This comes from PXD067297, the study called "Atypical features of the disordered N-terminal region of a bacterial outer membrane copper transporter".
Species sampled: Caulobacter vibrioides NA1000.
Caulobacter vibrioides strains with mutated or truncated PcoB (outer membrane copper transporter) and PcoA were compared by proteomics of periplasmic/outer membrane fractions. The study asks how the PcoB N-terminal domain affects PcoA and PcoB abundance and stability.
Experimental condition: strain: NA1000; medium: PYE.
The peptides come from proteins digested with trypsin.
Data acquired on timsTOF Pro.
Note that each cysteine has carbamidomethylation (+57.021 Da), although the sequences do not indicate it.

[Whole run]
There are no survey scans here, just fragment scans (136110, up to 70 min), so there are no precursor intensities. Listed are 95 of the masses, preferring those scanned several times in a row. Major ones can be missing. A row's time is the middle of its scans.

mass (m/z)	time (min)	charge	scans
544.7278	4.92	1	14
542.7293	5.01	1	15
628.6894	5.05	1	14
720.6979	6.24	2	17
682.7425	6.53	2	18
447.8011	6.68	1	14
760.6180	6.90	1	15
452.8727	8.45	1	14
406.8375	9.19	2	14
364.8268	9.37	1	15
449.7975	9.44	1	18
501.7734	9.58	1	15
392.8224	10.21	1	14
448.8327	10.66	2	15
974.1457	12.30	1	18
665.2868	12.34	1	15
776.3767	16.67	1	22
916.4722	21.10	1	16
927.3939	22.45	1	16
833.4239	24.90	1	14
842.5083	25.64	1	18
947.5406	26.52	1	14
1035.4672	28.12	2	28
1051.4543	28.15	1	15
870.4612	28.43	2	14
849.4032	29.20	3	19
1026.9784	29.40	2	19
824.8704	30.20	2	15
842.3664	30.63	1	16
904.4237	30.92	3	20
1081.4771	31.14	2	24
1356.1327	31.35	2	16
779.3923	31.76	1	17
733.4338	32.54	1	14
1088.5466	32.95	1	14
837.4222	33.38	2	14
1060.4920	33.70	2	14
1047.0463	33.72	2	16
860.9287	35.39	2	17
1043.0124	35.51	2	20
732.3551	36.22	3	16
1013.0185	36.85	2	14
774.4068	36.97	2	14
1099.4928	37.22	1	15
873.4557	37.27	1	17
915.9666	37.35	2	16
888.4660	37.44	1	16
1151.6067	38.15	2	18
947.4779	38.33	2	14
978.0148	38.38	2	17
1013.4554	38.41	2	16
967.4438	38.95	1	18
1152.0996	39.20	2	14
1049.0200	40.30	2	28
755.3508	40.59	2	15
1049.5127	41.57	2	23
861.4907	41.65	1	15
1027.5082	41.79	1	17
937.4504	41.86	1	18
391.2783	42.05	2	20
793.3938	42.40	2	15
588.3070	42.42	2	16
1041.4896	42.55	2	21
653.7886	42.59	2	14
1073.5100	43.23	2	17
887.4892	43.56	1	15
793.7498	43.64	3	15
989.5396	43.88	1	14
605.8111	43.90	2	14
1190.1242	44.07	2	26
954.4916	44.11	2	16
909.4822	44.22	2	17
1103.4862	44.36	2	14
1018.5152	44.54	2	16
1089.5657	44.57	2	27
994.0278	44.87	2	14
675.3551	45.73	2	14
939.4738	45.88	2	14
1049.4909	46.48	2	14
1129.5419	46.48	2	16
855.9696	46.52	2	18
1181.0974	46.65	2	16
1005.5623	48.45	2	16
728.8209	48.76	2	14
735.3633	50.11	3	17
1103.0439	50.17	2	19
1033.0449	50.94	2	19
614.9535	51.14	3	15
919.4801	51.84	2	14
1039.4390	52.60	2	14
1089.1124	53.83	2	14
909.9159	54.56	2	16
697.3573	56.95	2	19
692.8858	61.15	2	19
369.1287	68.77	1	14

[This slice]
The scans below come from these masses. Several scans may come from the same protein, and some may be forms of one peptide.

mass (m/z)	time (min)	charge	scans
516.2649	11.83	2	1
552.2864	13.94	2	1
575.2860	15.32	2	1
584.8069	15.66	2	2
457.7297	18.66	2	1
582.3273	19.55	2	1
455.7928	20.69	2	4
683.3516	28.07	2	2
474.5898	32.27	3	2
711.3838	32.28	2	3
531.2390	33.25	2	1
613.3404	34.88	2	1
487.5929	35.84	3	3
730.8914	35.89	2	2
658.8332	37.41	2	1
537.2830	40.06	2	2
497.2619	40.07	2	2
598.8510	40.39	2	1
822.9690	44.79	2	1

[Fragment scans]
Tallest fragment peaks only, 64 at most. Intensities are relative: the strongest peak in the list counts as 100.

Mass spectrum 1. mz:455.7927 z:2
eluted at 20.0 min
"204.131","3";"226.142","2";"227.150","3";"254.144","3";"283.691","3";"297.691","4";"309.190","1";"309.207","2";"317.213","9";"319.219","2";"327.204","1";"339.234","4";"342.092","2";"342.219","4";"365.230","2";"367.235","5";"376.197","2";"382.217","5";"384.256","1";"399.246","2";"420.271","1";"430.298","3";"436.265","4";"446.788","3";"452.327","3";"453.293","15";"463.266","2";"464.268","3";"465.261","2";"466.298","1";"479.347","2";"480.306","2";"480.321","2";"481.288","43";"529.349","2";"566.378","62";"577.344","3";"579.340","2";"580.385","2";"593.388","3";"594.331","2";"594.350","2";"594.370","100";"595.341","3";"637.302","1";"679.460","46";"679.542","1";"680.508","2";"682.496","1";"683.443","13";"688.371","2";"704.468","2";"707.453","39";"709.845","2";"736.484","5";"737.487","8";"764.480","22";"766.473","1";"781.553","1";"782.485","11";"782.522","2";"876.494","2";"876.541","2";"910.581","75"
Explained peaks:
  204.131 y2
  297.691 b6(2+)
  317.213 y3
  367.235 internal-PGVI
  382.217 b4
  420.271 y8(2+)
  430.298 y4
  446.788 precursor-H2O(2+)
  453.293 a5
  464.268 b5-NH3
  481.288 b5
  566.378 a6
  577.344 b6-NH3
  594.370 b6
  679.460 a7
  683.443 y7
  707.453 b7
  736.484 a8
  764.480 b8
  910.581 precursor
Proposed sequence: ARPGVIIGK
Posterior probability: 0.99
From: Small ribosomal subunit protein uS3 (rpsC, B8H4E0)

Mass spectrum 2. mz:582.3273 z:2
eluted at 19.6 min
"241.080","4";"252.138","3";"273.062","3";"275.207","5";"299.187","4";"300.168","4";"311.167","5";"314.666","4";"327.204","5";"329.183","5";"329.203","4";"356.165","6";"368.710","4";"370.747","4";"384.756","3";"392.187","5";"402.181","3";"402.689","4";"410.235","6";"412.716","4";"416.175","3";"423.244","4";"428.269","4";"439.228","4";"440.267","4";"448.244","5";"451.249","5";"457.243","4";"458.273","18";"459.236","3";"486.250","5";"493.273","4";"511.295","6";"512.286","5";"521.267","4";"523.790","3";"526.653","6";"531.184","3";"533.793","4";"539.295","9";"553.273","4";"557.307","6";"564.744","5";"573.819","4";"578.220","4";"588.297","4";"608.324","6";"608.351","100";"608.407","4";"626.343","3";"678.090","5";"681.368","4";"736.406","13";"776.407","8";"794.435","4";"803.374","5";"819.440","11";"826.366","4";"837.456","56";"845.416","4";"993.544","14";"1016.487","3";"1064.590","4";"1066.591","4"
Explained peaks:
  327.204 b4
  329.183 internal-VTQ
  368.710 y7(2+)
  410.235 b5-H2O
  440.267 y4
  511.295 y5
  523.790 y11-H2O(2+)
  573.819 precursor-NH3(2+)
  608.351 y6
  736.406 y7
  819.440 y8-H2O
  837.456 y8
  993.544 y10
  1064.590 y11
Proposed sequence: VAGVTQPAPAPR
Posterior probability: 0.99
From: Alpha-methylacyl-CoA racemase (CCNA_01917, A0A0H3C7Q8)

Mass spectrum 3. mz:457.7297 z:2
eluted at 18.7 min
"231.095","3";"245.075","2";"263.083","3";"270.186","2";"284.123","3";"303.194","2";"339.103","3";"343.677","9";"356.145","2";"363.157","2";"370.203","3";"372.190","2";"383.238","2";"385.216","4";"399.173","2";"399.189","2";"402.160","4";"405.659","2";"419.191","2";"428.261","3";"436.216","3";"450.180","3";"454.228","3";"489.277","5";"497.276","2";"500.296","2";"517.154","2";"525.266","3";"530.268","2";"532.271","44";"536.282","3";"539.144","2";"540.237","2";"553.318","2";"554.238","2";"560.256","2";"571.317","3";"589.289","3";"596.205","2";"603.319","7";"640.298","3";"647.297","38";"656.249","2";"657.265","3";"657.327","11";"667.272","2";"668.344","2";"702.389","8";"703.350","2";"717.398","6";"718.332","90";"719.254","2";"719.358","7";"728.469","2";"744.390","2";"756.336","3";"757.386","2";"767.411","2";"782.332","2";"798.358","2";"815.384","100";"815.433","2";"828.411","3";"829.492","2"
Explained peaks:
  245.075 y2-H2O
  263.083 y2
  284.123 internal-PAD
  385.216 internal-DLR
  399.189 y7-H2O(2+)
  402.160 y3-NH3
  419.191 y3
  532.271 y4
  647.297 y5
  718.332 y6
  767.411 b7
  798.358 y7-NH3
  815.384 y7
Proposed sequence: VPADLRDE
Posterior probability: 0.99
From: ATP-dependent protease ATPase subunit HslU (hslU, B8GW06)

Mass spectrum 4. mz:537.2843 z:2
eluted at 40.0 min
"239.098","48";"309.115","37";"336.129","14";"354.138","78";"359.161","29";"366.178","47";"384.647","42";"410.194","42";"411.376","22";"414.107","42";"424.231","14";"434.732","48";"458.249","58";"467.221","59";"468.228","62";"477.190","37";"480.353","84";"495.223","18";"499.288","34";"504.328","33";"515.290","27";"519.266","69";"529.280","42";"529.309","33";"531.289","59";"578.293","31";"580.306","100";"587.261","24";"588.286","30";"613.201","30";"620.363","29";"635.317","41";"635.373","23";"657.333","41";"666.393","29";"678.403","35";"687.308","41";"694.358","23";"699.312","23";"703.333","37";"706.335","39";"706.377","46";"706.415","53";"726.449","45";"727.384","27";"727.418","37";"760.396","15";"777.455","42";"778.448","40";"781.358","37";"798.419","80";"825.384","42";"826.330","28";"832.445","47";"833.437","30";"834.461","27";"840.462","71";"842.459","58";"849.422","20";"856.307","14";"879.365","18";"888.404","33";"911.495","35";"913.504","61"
Explained peaks:
  336.129 b3-H2O
  354.138 b3
  467.221 b4
  580.306 b5
  727.384 b6
  840.462 b7
  911.495 b8
Proposed sequence: TDHILFIASG
Posterior probability: 0.99
From: ATP-dependent protease ATPase subunit HslU (hslU, B8GW06)

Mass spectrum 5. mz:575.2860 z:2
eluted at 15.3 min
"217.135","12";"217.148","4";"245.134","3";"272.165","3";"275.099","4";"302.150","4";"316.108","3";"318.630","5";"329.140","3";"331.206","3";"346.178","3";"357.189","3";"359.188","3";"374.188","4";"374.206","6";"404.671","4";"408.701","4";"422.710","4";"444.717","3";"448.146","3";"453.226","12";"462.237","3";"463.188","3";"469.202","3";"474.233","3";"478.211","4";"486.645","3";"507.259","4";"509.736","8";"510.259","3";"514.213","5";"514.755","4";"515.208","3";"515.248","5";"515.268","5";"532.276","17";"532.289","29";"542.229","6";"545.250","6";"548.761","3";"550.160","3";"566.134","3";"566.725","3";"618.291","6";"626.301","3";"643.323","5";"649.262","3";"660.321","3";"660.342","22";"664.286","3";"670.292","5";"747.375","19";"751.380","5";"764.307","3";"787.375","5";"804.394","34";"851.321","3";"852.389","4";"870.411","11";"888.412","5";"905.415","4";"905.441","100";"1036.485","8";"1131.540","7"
Explained peaks:
  217.135 a2
  245.134 b2
  346.178 b3
  357.189 y3-NH3
  374.188 y7(2+)
  444.717 y9-NH3(2+)
  453.226 y9(2+)
  509.736 y10-H2O(2+)
  515.248 y5-NH3
  532.289 y5
  618.291 b6
  643.323 y6-NH3
  660.342 y6
  747.375 y7
  787.375 y8-NH3
  804.394 y8
  888.412 y9-NH3
  905.441 y9
  1036.485 y10
Proposed sequence: LMTGSQSAAQR
Posterior probability: 0.99
From: Multifunctional fatty acid oxidation complex subunit alpha FadJ (fadJ, A0A0H3CEI3)

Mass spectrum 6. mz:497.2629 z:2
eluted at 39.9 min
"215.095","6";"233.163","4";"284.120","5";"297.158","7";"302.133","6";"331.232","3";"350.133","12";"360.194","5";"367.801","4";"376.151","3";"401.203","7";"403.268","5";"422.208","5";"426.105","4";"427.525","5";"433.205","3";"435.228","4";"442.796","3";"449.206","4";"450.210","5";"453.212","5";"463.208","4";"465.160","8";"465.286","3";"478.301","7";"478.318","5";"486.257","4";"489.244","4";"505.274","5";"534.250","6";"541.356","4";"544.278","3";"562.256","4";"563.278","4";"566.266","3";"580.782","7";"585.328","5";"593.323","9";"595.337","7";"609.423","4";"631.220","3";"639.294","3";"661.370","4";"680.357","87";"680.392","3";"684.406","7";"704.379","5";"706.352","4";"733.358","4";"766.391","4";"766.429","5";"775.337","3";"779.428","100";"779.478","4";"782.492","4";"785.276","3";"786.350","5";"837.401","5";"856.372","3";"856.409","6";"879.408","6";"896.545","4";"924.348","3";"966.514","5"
Explained peaks:
  284.120 internal-VSD-H2O
  302.133 internal-VSD
  331.232 y3
  350.133 internal-SDF
  401.203 b4
  478.301 y4
  593.323 y5
  680.357 y6
  779.428 y7
Proposed sequence: DVVSDFLAK
Posterior probability: 0.99
From: Regulatory protein VirG (CCNA_01240, A0A0H3C6V8)

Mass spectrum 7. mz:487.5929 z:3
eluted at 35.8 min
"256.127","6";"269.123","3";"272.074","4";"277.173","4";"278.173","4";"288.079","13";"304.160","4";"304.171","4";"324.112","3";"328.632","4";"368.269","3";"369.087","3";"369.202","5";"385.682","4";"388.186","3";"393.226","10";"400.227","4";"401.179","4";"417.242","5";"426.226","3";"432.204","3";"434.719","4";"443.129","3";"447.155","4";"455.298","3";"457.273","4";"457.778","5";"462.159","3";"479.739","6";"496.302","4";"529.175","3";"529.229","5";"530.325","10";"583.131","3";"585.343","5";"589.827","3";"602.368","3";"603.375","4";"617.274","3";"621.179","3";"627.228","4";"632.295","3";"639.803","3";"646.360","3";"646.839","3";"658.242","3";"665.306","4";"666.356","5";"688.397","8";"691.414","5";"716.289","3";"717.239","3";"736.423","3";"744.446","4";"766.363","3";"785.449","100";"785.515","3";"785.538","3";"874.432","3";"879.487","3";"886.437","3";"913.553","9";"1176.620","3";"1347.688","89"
Explained peaks:
  256.127 internal-PSA
  288.079 internal-GDD
  304.160 y2
  393.226 y7(2+)
  417.242 y3
  457.273 y8(2+)
  530.325 y4
  688.397 y6
  785.449 y7
  913.553 y8
  1347.688 y12
Proposed sequence: LGDDFKPSALLER
Posterior probability: 0.99
From: Multifunctional fatty acid oxidation complex subunit alpha FadJ (fadJ, A0A0H3CEI3)

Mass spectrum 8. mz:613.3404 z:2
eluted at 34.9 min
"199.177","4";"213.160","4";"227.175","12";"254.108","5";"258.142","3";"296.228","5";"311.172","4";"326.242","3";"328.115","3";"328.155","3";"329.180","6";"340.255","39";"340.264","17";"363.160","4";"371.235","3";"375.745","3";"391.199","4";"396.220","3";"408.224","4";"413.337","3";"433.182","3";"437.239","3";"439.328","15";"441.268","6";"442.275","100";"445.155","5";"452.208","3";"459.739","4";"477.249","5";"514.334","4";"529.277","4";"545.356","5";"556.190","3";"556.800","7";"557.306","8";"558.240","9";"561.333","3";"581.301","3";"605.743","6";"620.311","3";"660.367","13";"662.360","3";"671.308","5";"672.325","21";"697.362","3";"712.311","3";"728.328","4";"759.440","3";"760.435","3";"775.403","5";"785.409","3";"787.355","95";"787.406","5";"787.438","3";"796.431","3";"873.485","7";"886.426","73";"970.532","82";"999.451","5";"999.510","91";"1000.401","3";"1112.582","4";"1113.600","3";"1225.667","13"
Explained peaks:
  199.177 a2
  213.160 internal-IV
  227.175 b2
  326.242 internal-LIV
  328.115 internal-DDP
  328.155 y6-NH3(2+)
  340.255 b3
  439.328 b4
  441.268 internal-LIVD
  442.275 y4
  445.155 internal-VDDD
  556.800 y10(2+)
  557.306 y5
  672.325 y6
  787.355 y7
  886.426 y8
  999.510 y9
  1112.582 y10
Proposed sequence: ILIVDDDPGIR
Posterior probability: 0.99
From: Regulatory protein VirG (CCNA_01240, A0A0H3C6V8)

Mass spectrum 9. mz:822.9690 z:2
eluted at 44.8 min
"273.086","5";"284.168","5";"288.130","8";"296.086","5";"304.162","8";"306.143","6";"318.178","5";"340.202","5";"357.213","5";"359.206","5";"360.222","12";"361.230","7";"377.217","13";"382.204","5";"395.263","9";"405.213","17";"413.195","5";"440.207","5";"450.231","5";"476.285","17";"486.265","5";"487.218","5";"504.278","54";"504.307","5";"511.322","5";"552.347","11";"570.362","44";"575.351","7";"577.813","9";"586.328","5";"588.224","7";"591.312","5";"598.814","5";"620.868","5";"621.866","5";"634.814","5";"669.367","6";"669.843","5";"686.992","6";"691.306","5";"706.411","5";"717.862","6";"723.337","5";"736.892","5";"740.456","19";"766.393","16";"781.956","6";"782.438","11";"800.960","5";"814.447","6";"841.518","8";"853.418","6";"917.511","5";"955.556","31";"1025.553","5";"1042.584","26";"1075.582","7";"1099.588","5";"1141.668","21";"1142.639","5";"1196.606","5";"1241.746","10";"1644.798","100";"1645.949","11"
Explained peaks:
  288.130 b3-H2O
  306.143 b3
  357.213 internal-SAVV
  360.222 y4
  377.217 a4
  405.213 b4
  476.285 a5
  486.265 b5-H2O
  504.278 b5
  570.362 y6
  620.868 y13(2+)
  740.456 y8
  814.447 precursor-NH3(2+)
  841.518 y9
  955.556 y10
  1025.553 y11-NH3
  1042.584 y11
  1075.582 b11
  1141.668 y12
Proposed sequence: FSAVVVSNTGLPIGVGK
Posterior probability: 0.99
From: Haloalkane dehalogenase (dhmA, B8H3S9)

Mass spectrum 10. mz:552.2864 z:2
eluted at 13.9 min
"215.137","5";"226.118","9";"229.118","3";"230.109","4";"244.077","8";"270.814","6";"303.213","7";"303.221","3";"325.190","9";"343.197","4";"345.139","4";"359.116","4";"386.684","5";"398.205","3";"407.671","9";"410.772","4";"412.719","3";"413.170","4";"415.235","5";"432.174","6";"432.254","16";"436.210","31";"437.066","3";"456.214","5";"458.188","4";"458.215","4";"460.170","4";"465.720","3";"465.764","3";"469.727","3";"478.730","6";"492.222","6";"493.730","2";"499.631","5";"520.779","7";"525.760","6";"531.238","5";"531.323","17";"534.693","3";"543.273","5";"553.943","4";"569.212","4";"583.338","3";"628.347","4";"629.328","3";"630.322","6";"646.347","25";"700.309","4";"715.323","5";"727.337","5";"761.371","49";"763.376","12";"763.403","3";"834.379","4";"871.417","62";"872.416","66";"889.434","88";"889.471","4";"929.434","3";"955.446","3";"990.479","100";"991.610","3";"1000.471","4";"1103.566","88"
Explained peaks:
  215.137 b2
  229.118 internal-VE
  303.213 y2
  325.190 b3-H2O
  343.197 b3
  345.139 internal-TQD
  359.116 internal-QDD
  415.235 y3-NH3
  432.254 y3
  436.210 y7-H2O(2+)
  458.188 internal-QDDV
  458.215 b4
  531.323 y4
  543.273 precursor-H2O(2+)
  628.347 y5-H2O
  629.328 y5-NH3
  646.347 y5
  761.371 y6
  871.417 y7-H2O
  872.416 y7-NH3
  889.434 y7
  929.434 b8
  990.479 y8
  1103.566 precursor
Proposed sequence: LTQDDVEKR
Posterior probability: 0.99
From: Multifunctional fatty acid oxidation complex subunit alpha FadJ (fadJ, A0A0H3CEI3)

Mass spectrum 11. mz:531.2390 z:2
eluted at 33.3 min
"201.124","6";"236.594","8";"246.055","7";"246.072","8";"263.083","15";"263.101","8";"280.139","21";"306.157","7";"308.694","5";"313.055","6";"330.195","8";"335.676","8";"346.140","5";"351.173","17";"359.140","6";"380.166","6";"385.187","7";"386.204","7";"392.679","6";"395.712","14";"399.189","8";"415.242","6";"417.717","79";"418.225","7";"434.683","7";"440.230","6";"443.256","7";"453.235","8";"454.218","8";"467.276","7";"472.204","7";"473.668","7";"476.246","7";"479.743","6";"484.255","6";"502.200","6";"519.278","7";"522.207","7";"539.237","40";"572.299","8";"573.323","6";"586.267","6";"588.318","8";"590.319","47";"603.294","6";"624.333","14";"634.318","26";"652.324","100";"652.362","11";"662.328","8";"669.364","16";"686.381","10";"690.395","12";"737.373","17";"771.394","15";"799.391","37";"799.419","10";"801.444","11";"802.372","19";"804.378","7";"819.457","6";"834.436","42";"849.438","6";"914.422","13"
Explained peaks:
  263.083 y2
  280.139 b3
  351.173 b4
  539.237 b6
  634.318 b7-H2O
  652.324 b7
  771.394 a8
  799.391 b8
  914.422 b9
Proposed sequence: AAHAMGLFDE
Posterior probability: 0.99
From: Multifunctional fatty acid oxidation complex subunit alpha FadJ (fadJ, A0A0H3CEI3)

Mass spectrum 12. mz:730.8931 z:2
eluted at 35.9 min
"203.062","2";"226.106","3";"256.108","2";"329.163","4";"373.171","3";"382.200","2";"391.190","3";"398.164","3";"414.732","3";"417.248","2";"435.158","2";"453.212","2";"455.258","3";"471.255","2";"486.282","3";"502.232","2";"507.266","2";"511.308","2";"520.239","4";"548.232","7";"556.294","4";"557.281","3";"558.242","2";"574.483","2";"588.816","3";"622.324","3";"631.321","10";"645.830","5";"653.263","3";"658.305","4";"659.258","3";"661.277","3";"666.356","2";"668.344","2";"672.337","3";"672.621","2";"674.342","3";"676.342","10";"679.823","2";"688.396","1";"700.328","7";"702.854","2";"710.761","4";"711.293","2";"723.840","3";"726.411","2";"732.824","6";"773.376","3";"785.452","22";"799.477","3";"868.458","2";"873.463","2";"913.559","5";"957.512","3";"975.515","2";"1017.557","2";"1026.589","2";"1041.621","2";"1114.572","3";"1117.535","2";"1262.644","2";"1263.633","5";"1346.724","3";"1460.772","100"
The same neutral mass as scan 7, at another charge and at about the same time. The peaks in common include scan 7's y3, y6, y7 and y8.
Explained peaks:
  417.248 y3
  520.239 a5
  548.232 b5
  645.830 y11(2+)
  674.342 y12(2+)
  676.342 b6
  688.396 y6
  773.376 b7
  785.452 y7
  913.559 y8
  1460.772 precursor
Proposed sequence: LGDDFKPSALLER
Posterior probability: 0.95
From: Multifunctional fatty acid oxidation complex subunit alpha FadJ (fadJ, A0A0H3CEI3)

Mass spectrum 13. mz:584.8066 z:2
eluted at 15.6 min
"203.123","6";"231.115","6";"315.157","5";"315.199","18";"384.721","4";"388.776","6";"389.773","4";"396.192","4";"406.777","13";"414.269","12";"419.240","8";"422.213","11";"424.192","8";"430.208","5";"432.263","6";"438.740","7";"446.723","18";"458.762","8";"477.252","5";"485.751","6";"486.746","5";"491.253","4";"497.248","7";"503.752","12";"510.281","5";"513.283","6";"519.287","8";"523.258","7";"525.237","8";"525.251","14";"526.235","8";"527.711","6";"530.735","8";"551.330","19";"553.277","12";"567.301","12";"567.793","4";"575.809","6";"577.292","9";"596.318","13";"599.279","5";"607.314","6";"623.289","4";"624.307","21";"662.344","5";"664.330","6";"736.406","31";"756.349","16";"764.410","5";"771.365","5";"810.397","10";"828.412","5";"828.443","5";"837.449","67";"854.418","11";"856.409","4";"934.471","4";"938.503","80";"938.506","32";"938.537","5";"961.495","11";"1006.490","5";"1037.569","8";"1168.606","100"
Explained peaks:
  203.123 a2
  231.115 b2
  315.199 y3
  414.269 y4
  419.240 y8(2+)
  422.213 internal-GQHV
  424.192 internal-TGQH
  510.281 y10-H2O(2+)
  519.287 y10(2+)
  551.330 y5
  575.809 precursor-H2O(2+)
  736.406 y7
  837.449 y8
  854.418 b8
  938.506 y9
  1037.569 y10
  1168.606 precursor
Proposed sequence: MVTTGQHVPAK
Posterior probability: 0.99
From: Multifunctional fatty acid oxidation complex subunit alpha FadJ (fadJ, A0A0H3CEI3)

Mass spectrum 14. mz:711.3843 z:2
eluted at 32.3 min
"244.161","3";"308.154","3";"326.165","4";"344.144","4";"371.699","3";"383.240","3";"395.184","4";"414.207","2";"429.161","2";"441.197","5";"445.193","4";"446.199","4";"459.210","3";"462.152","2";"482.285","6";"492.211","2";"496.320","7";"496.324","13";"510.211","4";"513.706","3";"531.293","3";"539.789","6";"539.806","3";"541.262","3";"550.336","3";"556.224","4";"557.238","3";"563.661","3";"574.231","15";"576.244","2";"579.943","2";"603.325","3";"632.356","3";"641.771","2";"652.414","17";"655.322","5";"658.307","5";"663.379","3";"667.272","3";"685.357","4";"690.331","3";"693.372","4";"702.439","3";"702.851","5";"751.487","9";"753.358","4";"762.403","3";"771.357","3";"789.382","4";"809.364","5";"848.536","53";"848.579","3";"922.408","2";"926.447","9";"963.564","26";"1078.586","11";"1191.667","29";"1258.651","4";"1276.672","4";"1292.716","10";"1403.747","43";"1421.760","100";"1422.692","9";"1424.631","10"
Explained peaks:
  344.144 internal-LDD
  383.240 y3
  441.197 b4-H2O
  445.193 internal-TLDD
  459.210 b4
  482.285 y9(2+)
  496.324 y4
  556.224 b5-H2O
  574.231 b5
  652.414 y6
  751.487 y7
  809.364 b8-H2O
  848.536 y8
  926.447 b9
  963.564 y9
  1078.586 y10
  1191.667 y11
  1292.716 y12
  1421.760 precursor
Proposed sequence: ETLDDPVGVIHVK
Posterior probability: 0.99
From: Magnesium and cobalt efflux protein CorC (corC, A0A0H3C4D4)

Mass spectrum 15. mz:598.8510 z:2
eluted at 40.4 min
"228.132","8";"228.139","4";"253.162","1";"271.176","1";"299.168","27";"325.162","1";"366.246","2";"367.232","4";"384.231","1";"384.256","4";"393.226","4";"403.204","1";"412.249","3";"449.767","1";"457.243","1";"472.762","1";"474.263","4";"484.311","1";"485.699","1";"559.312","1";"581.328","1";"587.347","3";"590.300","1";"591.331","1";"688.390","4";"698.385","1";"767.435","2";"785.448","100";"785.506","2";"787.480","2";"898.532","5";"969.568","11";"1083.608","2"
Explained peaks:
  228.132 b2
  271.176 a3
  299.168 b3
  393.226 y7(2+)
  412.249 b4
  449.767 y8(2+)
  688.390 b7-NH3
  785.448 y7
  898.532 y8
  969.568 y9
Proposed sequence: NLALVHGFAVR
Posterior probability: 0.80
Other contenders: something else - 0.20
From: FecR family protein (CA606_06245, A0A290MIZ7), if the peptide is right

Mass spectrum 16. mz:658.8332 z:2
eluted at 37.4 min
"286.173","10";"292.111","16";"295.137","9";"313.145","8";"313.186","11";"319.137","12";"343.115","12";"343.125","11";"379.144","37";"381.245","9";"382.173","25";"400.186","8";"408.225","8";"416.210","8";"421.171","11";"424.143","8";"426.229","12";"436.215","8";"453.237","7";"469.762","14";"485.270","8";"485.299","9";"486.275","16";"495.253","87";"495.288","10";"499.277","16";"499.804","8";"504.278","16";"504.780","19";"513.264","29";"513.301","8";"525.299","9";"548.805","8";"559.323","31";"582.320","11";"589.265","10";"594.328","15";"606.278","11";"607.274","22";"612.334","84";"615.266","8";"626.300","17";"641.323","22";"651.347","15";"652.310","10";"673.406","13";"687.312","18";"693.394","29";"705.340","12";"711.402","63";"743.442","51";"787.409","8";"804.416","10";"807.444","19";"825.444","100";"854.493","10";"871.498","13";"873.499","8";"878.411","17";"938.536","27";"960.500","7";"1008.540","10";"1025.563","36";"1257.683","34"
Explained peaks:
  292.111 y3
  295.137 b3-H2O
  313.145 b3
  313.186 internal-VVN
  379.144 y4
  382.173 b4-H2O
  400.186 b4
  485.270 a5
  495.253 b5-H2O
  513.264 b5
  525.299 internal-PQSIV
  594.328 b6-H2O
  606.278 y6
  612.334 b6
  693.394 b7-H2O
  705.340 y7
  711.402 b7
  804.416 y8
  807.444 b8-H2O
  825.444 b8
  938.536 b9
  1008.540 b10-NH3
  1025.563 b10
Proposed sequence: SPQSIVVNLSSGE
Posterior probability: 0.99
From: Regulatory protein VirG (CCNA_01240, A0A0H3C6V8)

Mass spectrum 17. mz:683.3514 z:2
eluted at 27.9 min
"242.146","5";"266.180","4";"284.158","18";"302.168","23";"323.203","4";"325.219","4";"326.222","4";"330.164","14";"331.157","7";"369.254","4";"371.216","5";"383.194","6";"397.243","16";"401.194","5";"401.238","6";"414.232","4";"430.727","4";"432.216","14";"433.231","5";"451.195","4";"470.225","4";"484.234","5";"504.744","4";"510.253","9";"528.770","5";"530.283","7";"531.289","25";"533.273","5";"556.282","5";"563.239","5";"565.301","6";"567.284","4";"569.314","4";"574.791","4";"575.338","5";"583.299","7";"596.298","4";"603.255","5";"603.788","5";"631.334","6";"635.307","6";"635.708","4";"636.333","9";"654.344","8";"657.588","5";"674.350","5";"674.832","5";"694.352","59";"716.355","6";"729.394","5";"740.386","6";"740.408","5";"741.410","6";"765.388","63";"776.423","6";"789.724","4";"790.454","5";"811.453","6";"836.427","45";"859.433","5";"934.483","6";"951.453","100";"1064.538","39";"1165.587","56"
Explained peaks:
  284.158 b3-H2O
  302.168 b3
  330.164 internal-TID
  383.194 y6(2+)
  397.243 b4-H2O
  432.216 y3
  530.283 b5
  531.289 y4
  583.299 y10(2+)
  654.344 b7-H2O
  674.350 precursor-H2O(2+)
  694.352 y5
  765.388 y6
  836.427 y7
  934.483 b9
  951.453 y8
  1064.538 y9
  1165.587 y10
Proposed sequence: TVTIDAAYVQER
Posterior probability: 0.99
From: ATP-dependent protease ATPase subunit HslU (hslU, B8GW06)

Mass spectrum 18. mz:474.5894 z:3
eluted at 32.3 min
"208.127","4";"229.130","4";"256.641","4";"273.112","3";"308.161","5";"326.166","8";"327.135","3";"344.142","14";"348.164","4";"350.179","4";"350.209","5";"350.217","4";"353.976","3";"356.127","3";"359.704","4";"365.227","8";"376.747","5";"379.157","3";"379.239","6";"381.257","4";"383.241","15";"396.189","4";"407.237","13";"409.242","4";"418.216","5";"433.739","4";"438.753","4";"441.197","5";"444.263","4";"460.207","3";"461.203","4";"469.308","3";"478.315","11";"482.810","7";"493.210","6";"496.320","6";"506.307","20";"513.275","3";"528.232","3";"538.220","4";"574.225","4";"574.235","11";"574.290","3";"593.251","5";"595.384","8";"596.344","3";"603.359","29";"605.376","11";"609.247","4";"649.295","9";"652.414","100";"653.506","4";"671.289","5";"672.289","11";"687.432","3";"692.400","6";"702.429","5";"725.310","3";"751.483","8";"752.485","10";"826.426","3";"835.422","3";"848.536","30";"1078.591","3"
The same neutral mass as scan 14, at another charge and at about the same time. Shared peaks include that scan's b5, y3, y4, y6, y7, y8 and y10.
Explained peaks:
  350.217 internal-VIH
  365.227 y3-H2O
  383.241 y3
  407.237 internal-GVIH
  441.197 b4-H2O
  478.315 y4-H2O
  496.320 y4
  574.235 b5
  596.344 y11(2+)
  603.359 internal-PVGVIH
  652.414 y6
  671.289 b6
  751.483 y7
  848.536 y8
  1078.591 y10
Proposed sequence: ETLDDPVGVIHVK
Posterior probability: 0.99
From: Magnesium and cobalt efflux protein CorC (corC, A0A0H3C4D4)

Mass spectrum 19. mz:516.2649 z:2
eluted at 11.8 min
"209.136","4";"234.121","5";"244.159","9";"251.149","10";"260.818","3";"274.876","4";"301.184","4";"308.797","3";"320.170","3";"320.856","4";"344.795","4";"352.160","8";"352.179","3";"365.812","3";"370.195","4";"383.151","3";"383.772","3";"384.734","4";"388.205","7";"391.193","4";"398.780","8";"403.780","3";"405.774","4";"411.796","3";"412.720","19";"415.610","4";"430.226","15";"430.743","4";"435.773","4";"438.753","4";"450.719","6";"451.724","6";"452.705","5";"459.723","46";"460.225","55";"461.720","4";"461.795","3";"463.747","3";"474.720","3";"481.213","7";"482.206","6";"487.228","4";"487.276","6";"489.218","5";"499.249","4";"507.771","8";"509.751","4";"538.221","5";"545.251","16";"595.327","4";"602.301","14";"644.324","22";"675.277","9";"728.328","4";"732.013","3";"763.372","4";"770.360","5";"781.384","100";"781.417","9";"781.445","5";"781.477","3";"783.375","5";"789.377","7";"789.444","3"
Explained peaks:
  251.149 b2
  301.184 y3
  352.160 internal-HVD
  370.195 b3-H2O
  388.205 b3
  391.193 y7(2+)
  430.226 y4
  450.719 y8-H2O(2+)
  459.723 y8(2+)
  487.276 b4
  489.218 internal-HHVD
  545.251 y5
  602.301 b5
  644.324 y6
  763.372 y7-H2O
  770.360 b7-H2O
  781.384 y7
Proposed sequence: IHHVDEGPK
Posterior probability: 0.99
From: Haloalkane dehalogenase (dhmA, B8H3S9)

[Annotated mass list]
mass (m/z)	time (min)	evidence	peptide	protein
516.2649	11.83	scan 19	IHHVDEGPK	dhmA
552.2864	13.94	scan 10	LTQDDVEKR	fadJ
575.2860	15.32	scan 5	LMTGSQSAAQR	fadJ
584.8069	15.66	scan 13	MVTTGQHVPAK	fadJ
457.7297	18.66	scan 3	VPADLRDE	hslU
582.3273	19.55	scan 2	VAGVTQPAPAPR	Alpha-methylacyl-CoA racemase (A0A0H3C7Q8)
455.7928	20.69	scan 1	ARPGVIIGK	rpsC
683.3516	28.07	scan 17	TVTIDAAYVQER	hslU
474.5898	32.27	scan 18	ETLDDPVGVIHVK	corC
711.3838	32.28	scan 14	ETLDDPVGVIHVK	corC
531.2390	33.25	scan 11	AAHAMGLFDE	fadJ
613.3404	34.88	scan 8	ILIVDDDPGIR	Regulatory protein VirG (A0A0H3C6V8)
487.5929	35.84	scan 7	LGDDFKPSALLER	fadJ
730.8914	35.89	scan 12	LGDDFKPSALLER	fadJ
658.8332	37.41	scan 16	SPQSIVVNLSSGE	Regulatory protein VirG (A0A0H3C6V8)
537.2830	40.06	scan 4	TDHILFIASG	hslU
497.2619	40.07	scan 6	DVVSDFLAK	Regulatory protein VirG (A0A0H3C6V8)
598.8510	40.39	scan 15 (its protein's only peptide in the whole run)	NLALVHGFAVR (uncertain)	FecR family protein (A0A290MIZ7), if the peptide is right (rests on one peptide)
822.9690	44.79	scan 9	FSAVVVSNTGLPIGVGK	dhmA

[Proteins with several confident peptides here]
- Scans 3, 4 and 17: 3 peptides of ATP-dependent protease ATPase subunit HslU (hslU, B8GW06). These scans cover residues 40-47, 286-295 and 404-415 of its 430 residues.
- Scans 5, 7, 10, 11, 12 and 13: 5 peptides of Multifunctional fatty acid oxidation complex subunit alpha FadJ (fadJ, A0A0H3CEI3). These scans cover residues 159-179, 270-280, 360-368 and 673-685 of its 696 residues.
- Scans 6, 8 and 16: 3 peptides of Regulatory protein VirG (CCNA_01240, A0A0H3C6V8). These scans cover residues 22-41 and 168-180 of its 254 residues.
- Scans 9 and 19: 2 peptides of Haloalkane dehalogenase (dhmA, B8H3S9). These scans cover residues 36-44 and 140-156 of its 302 residues.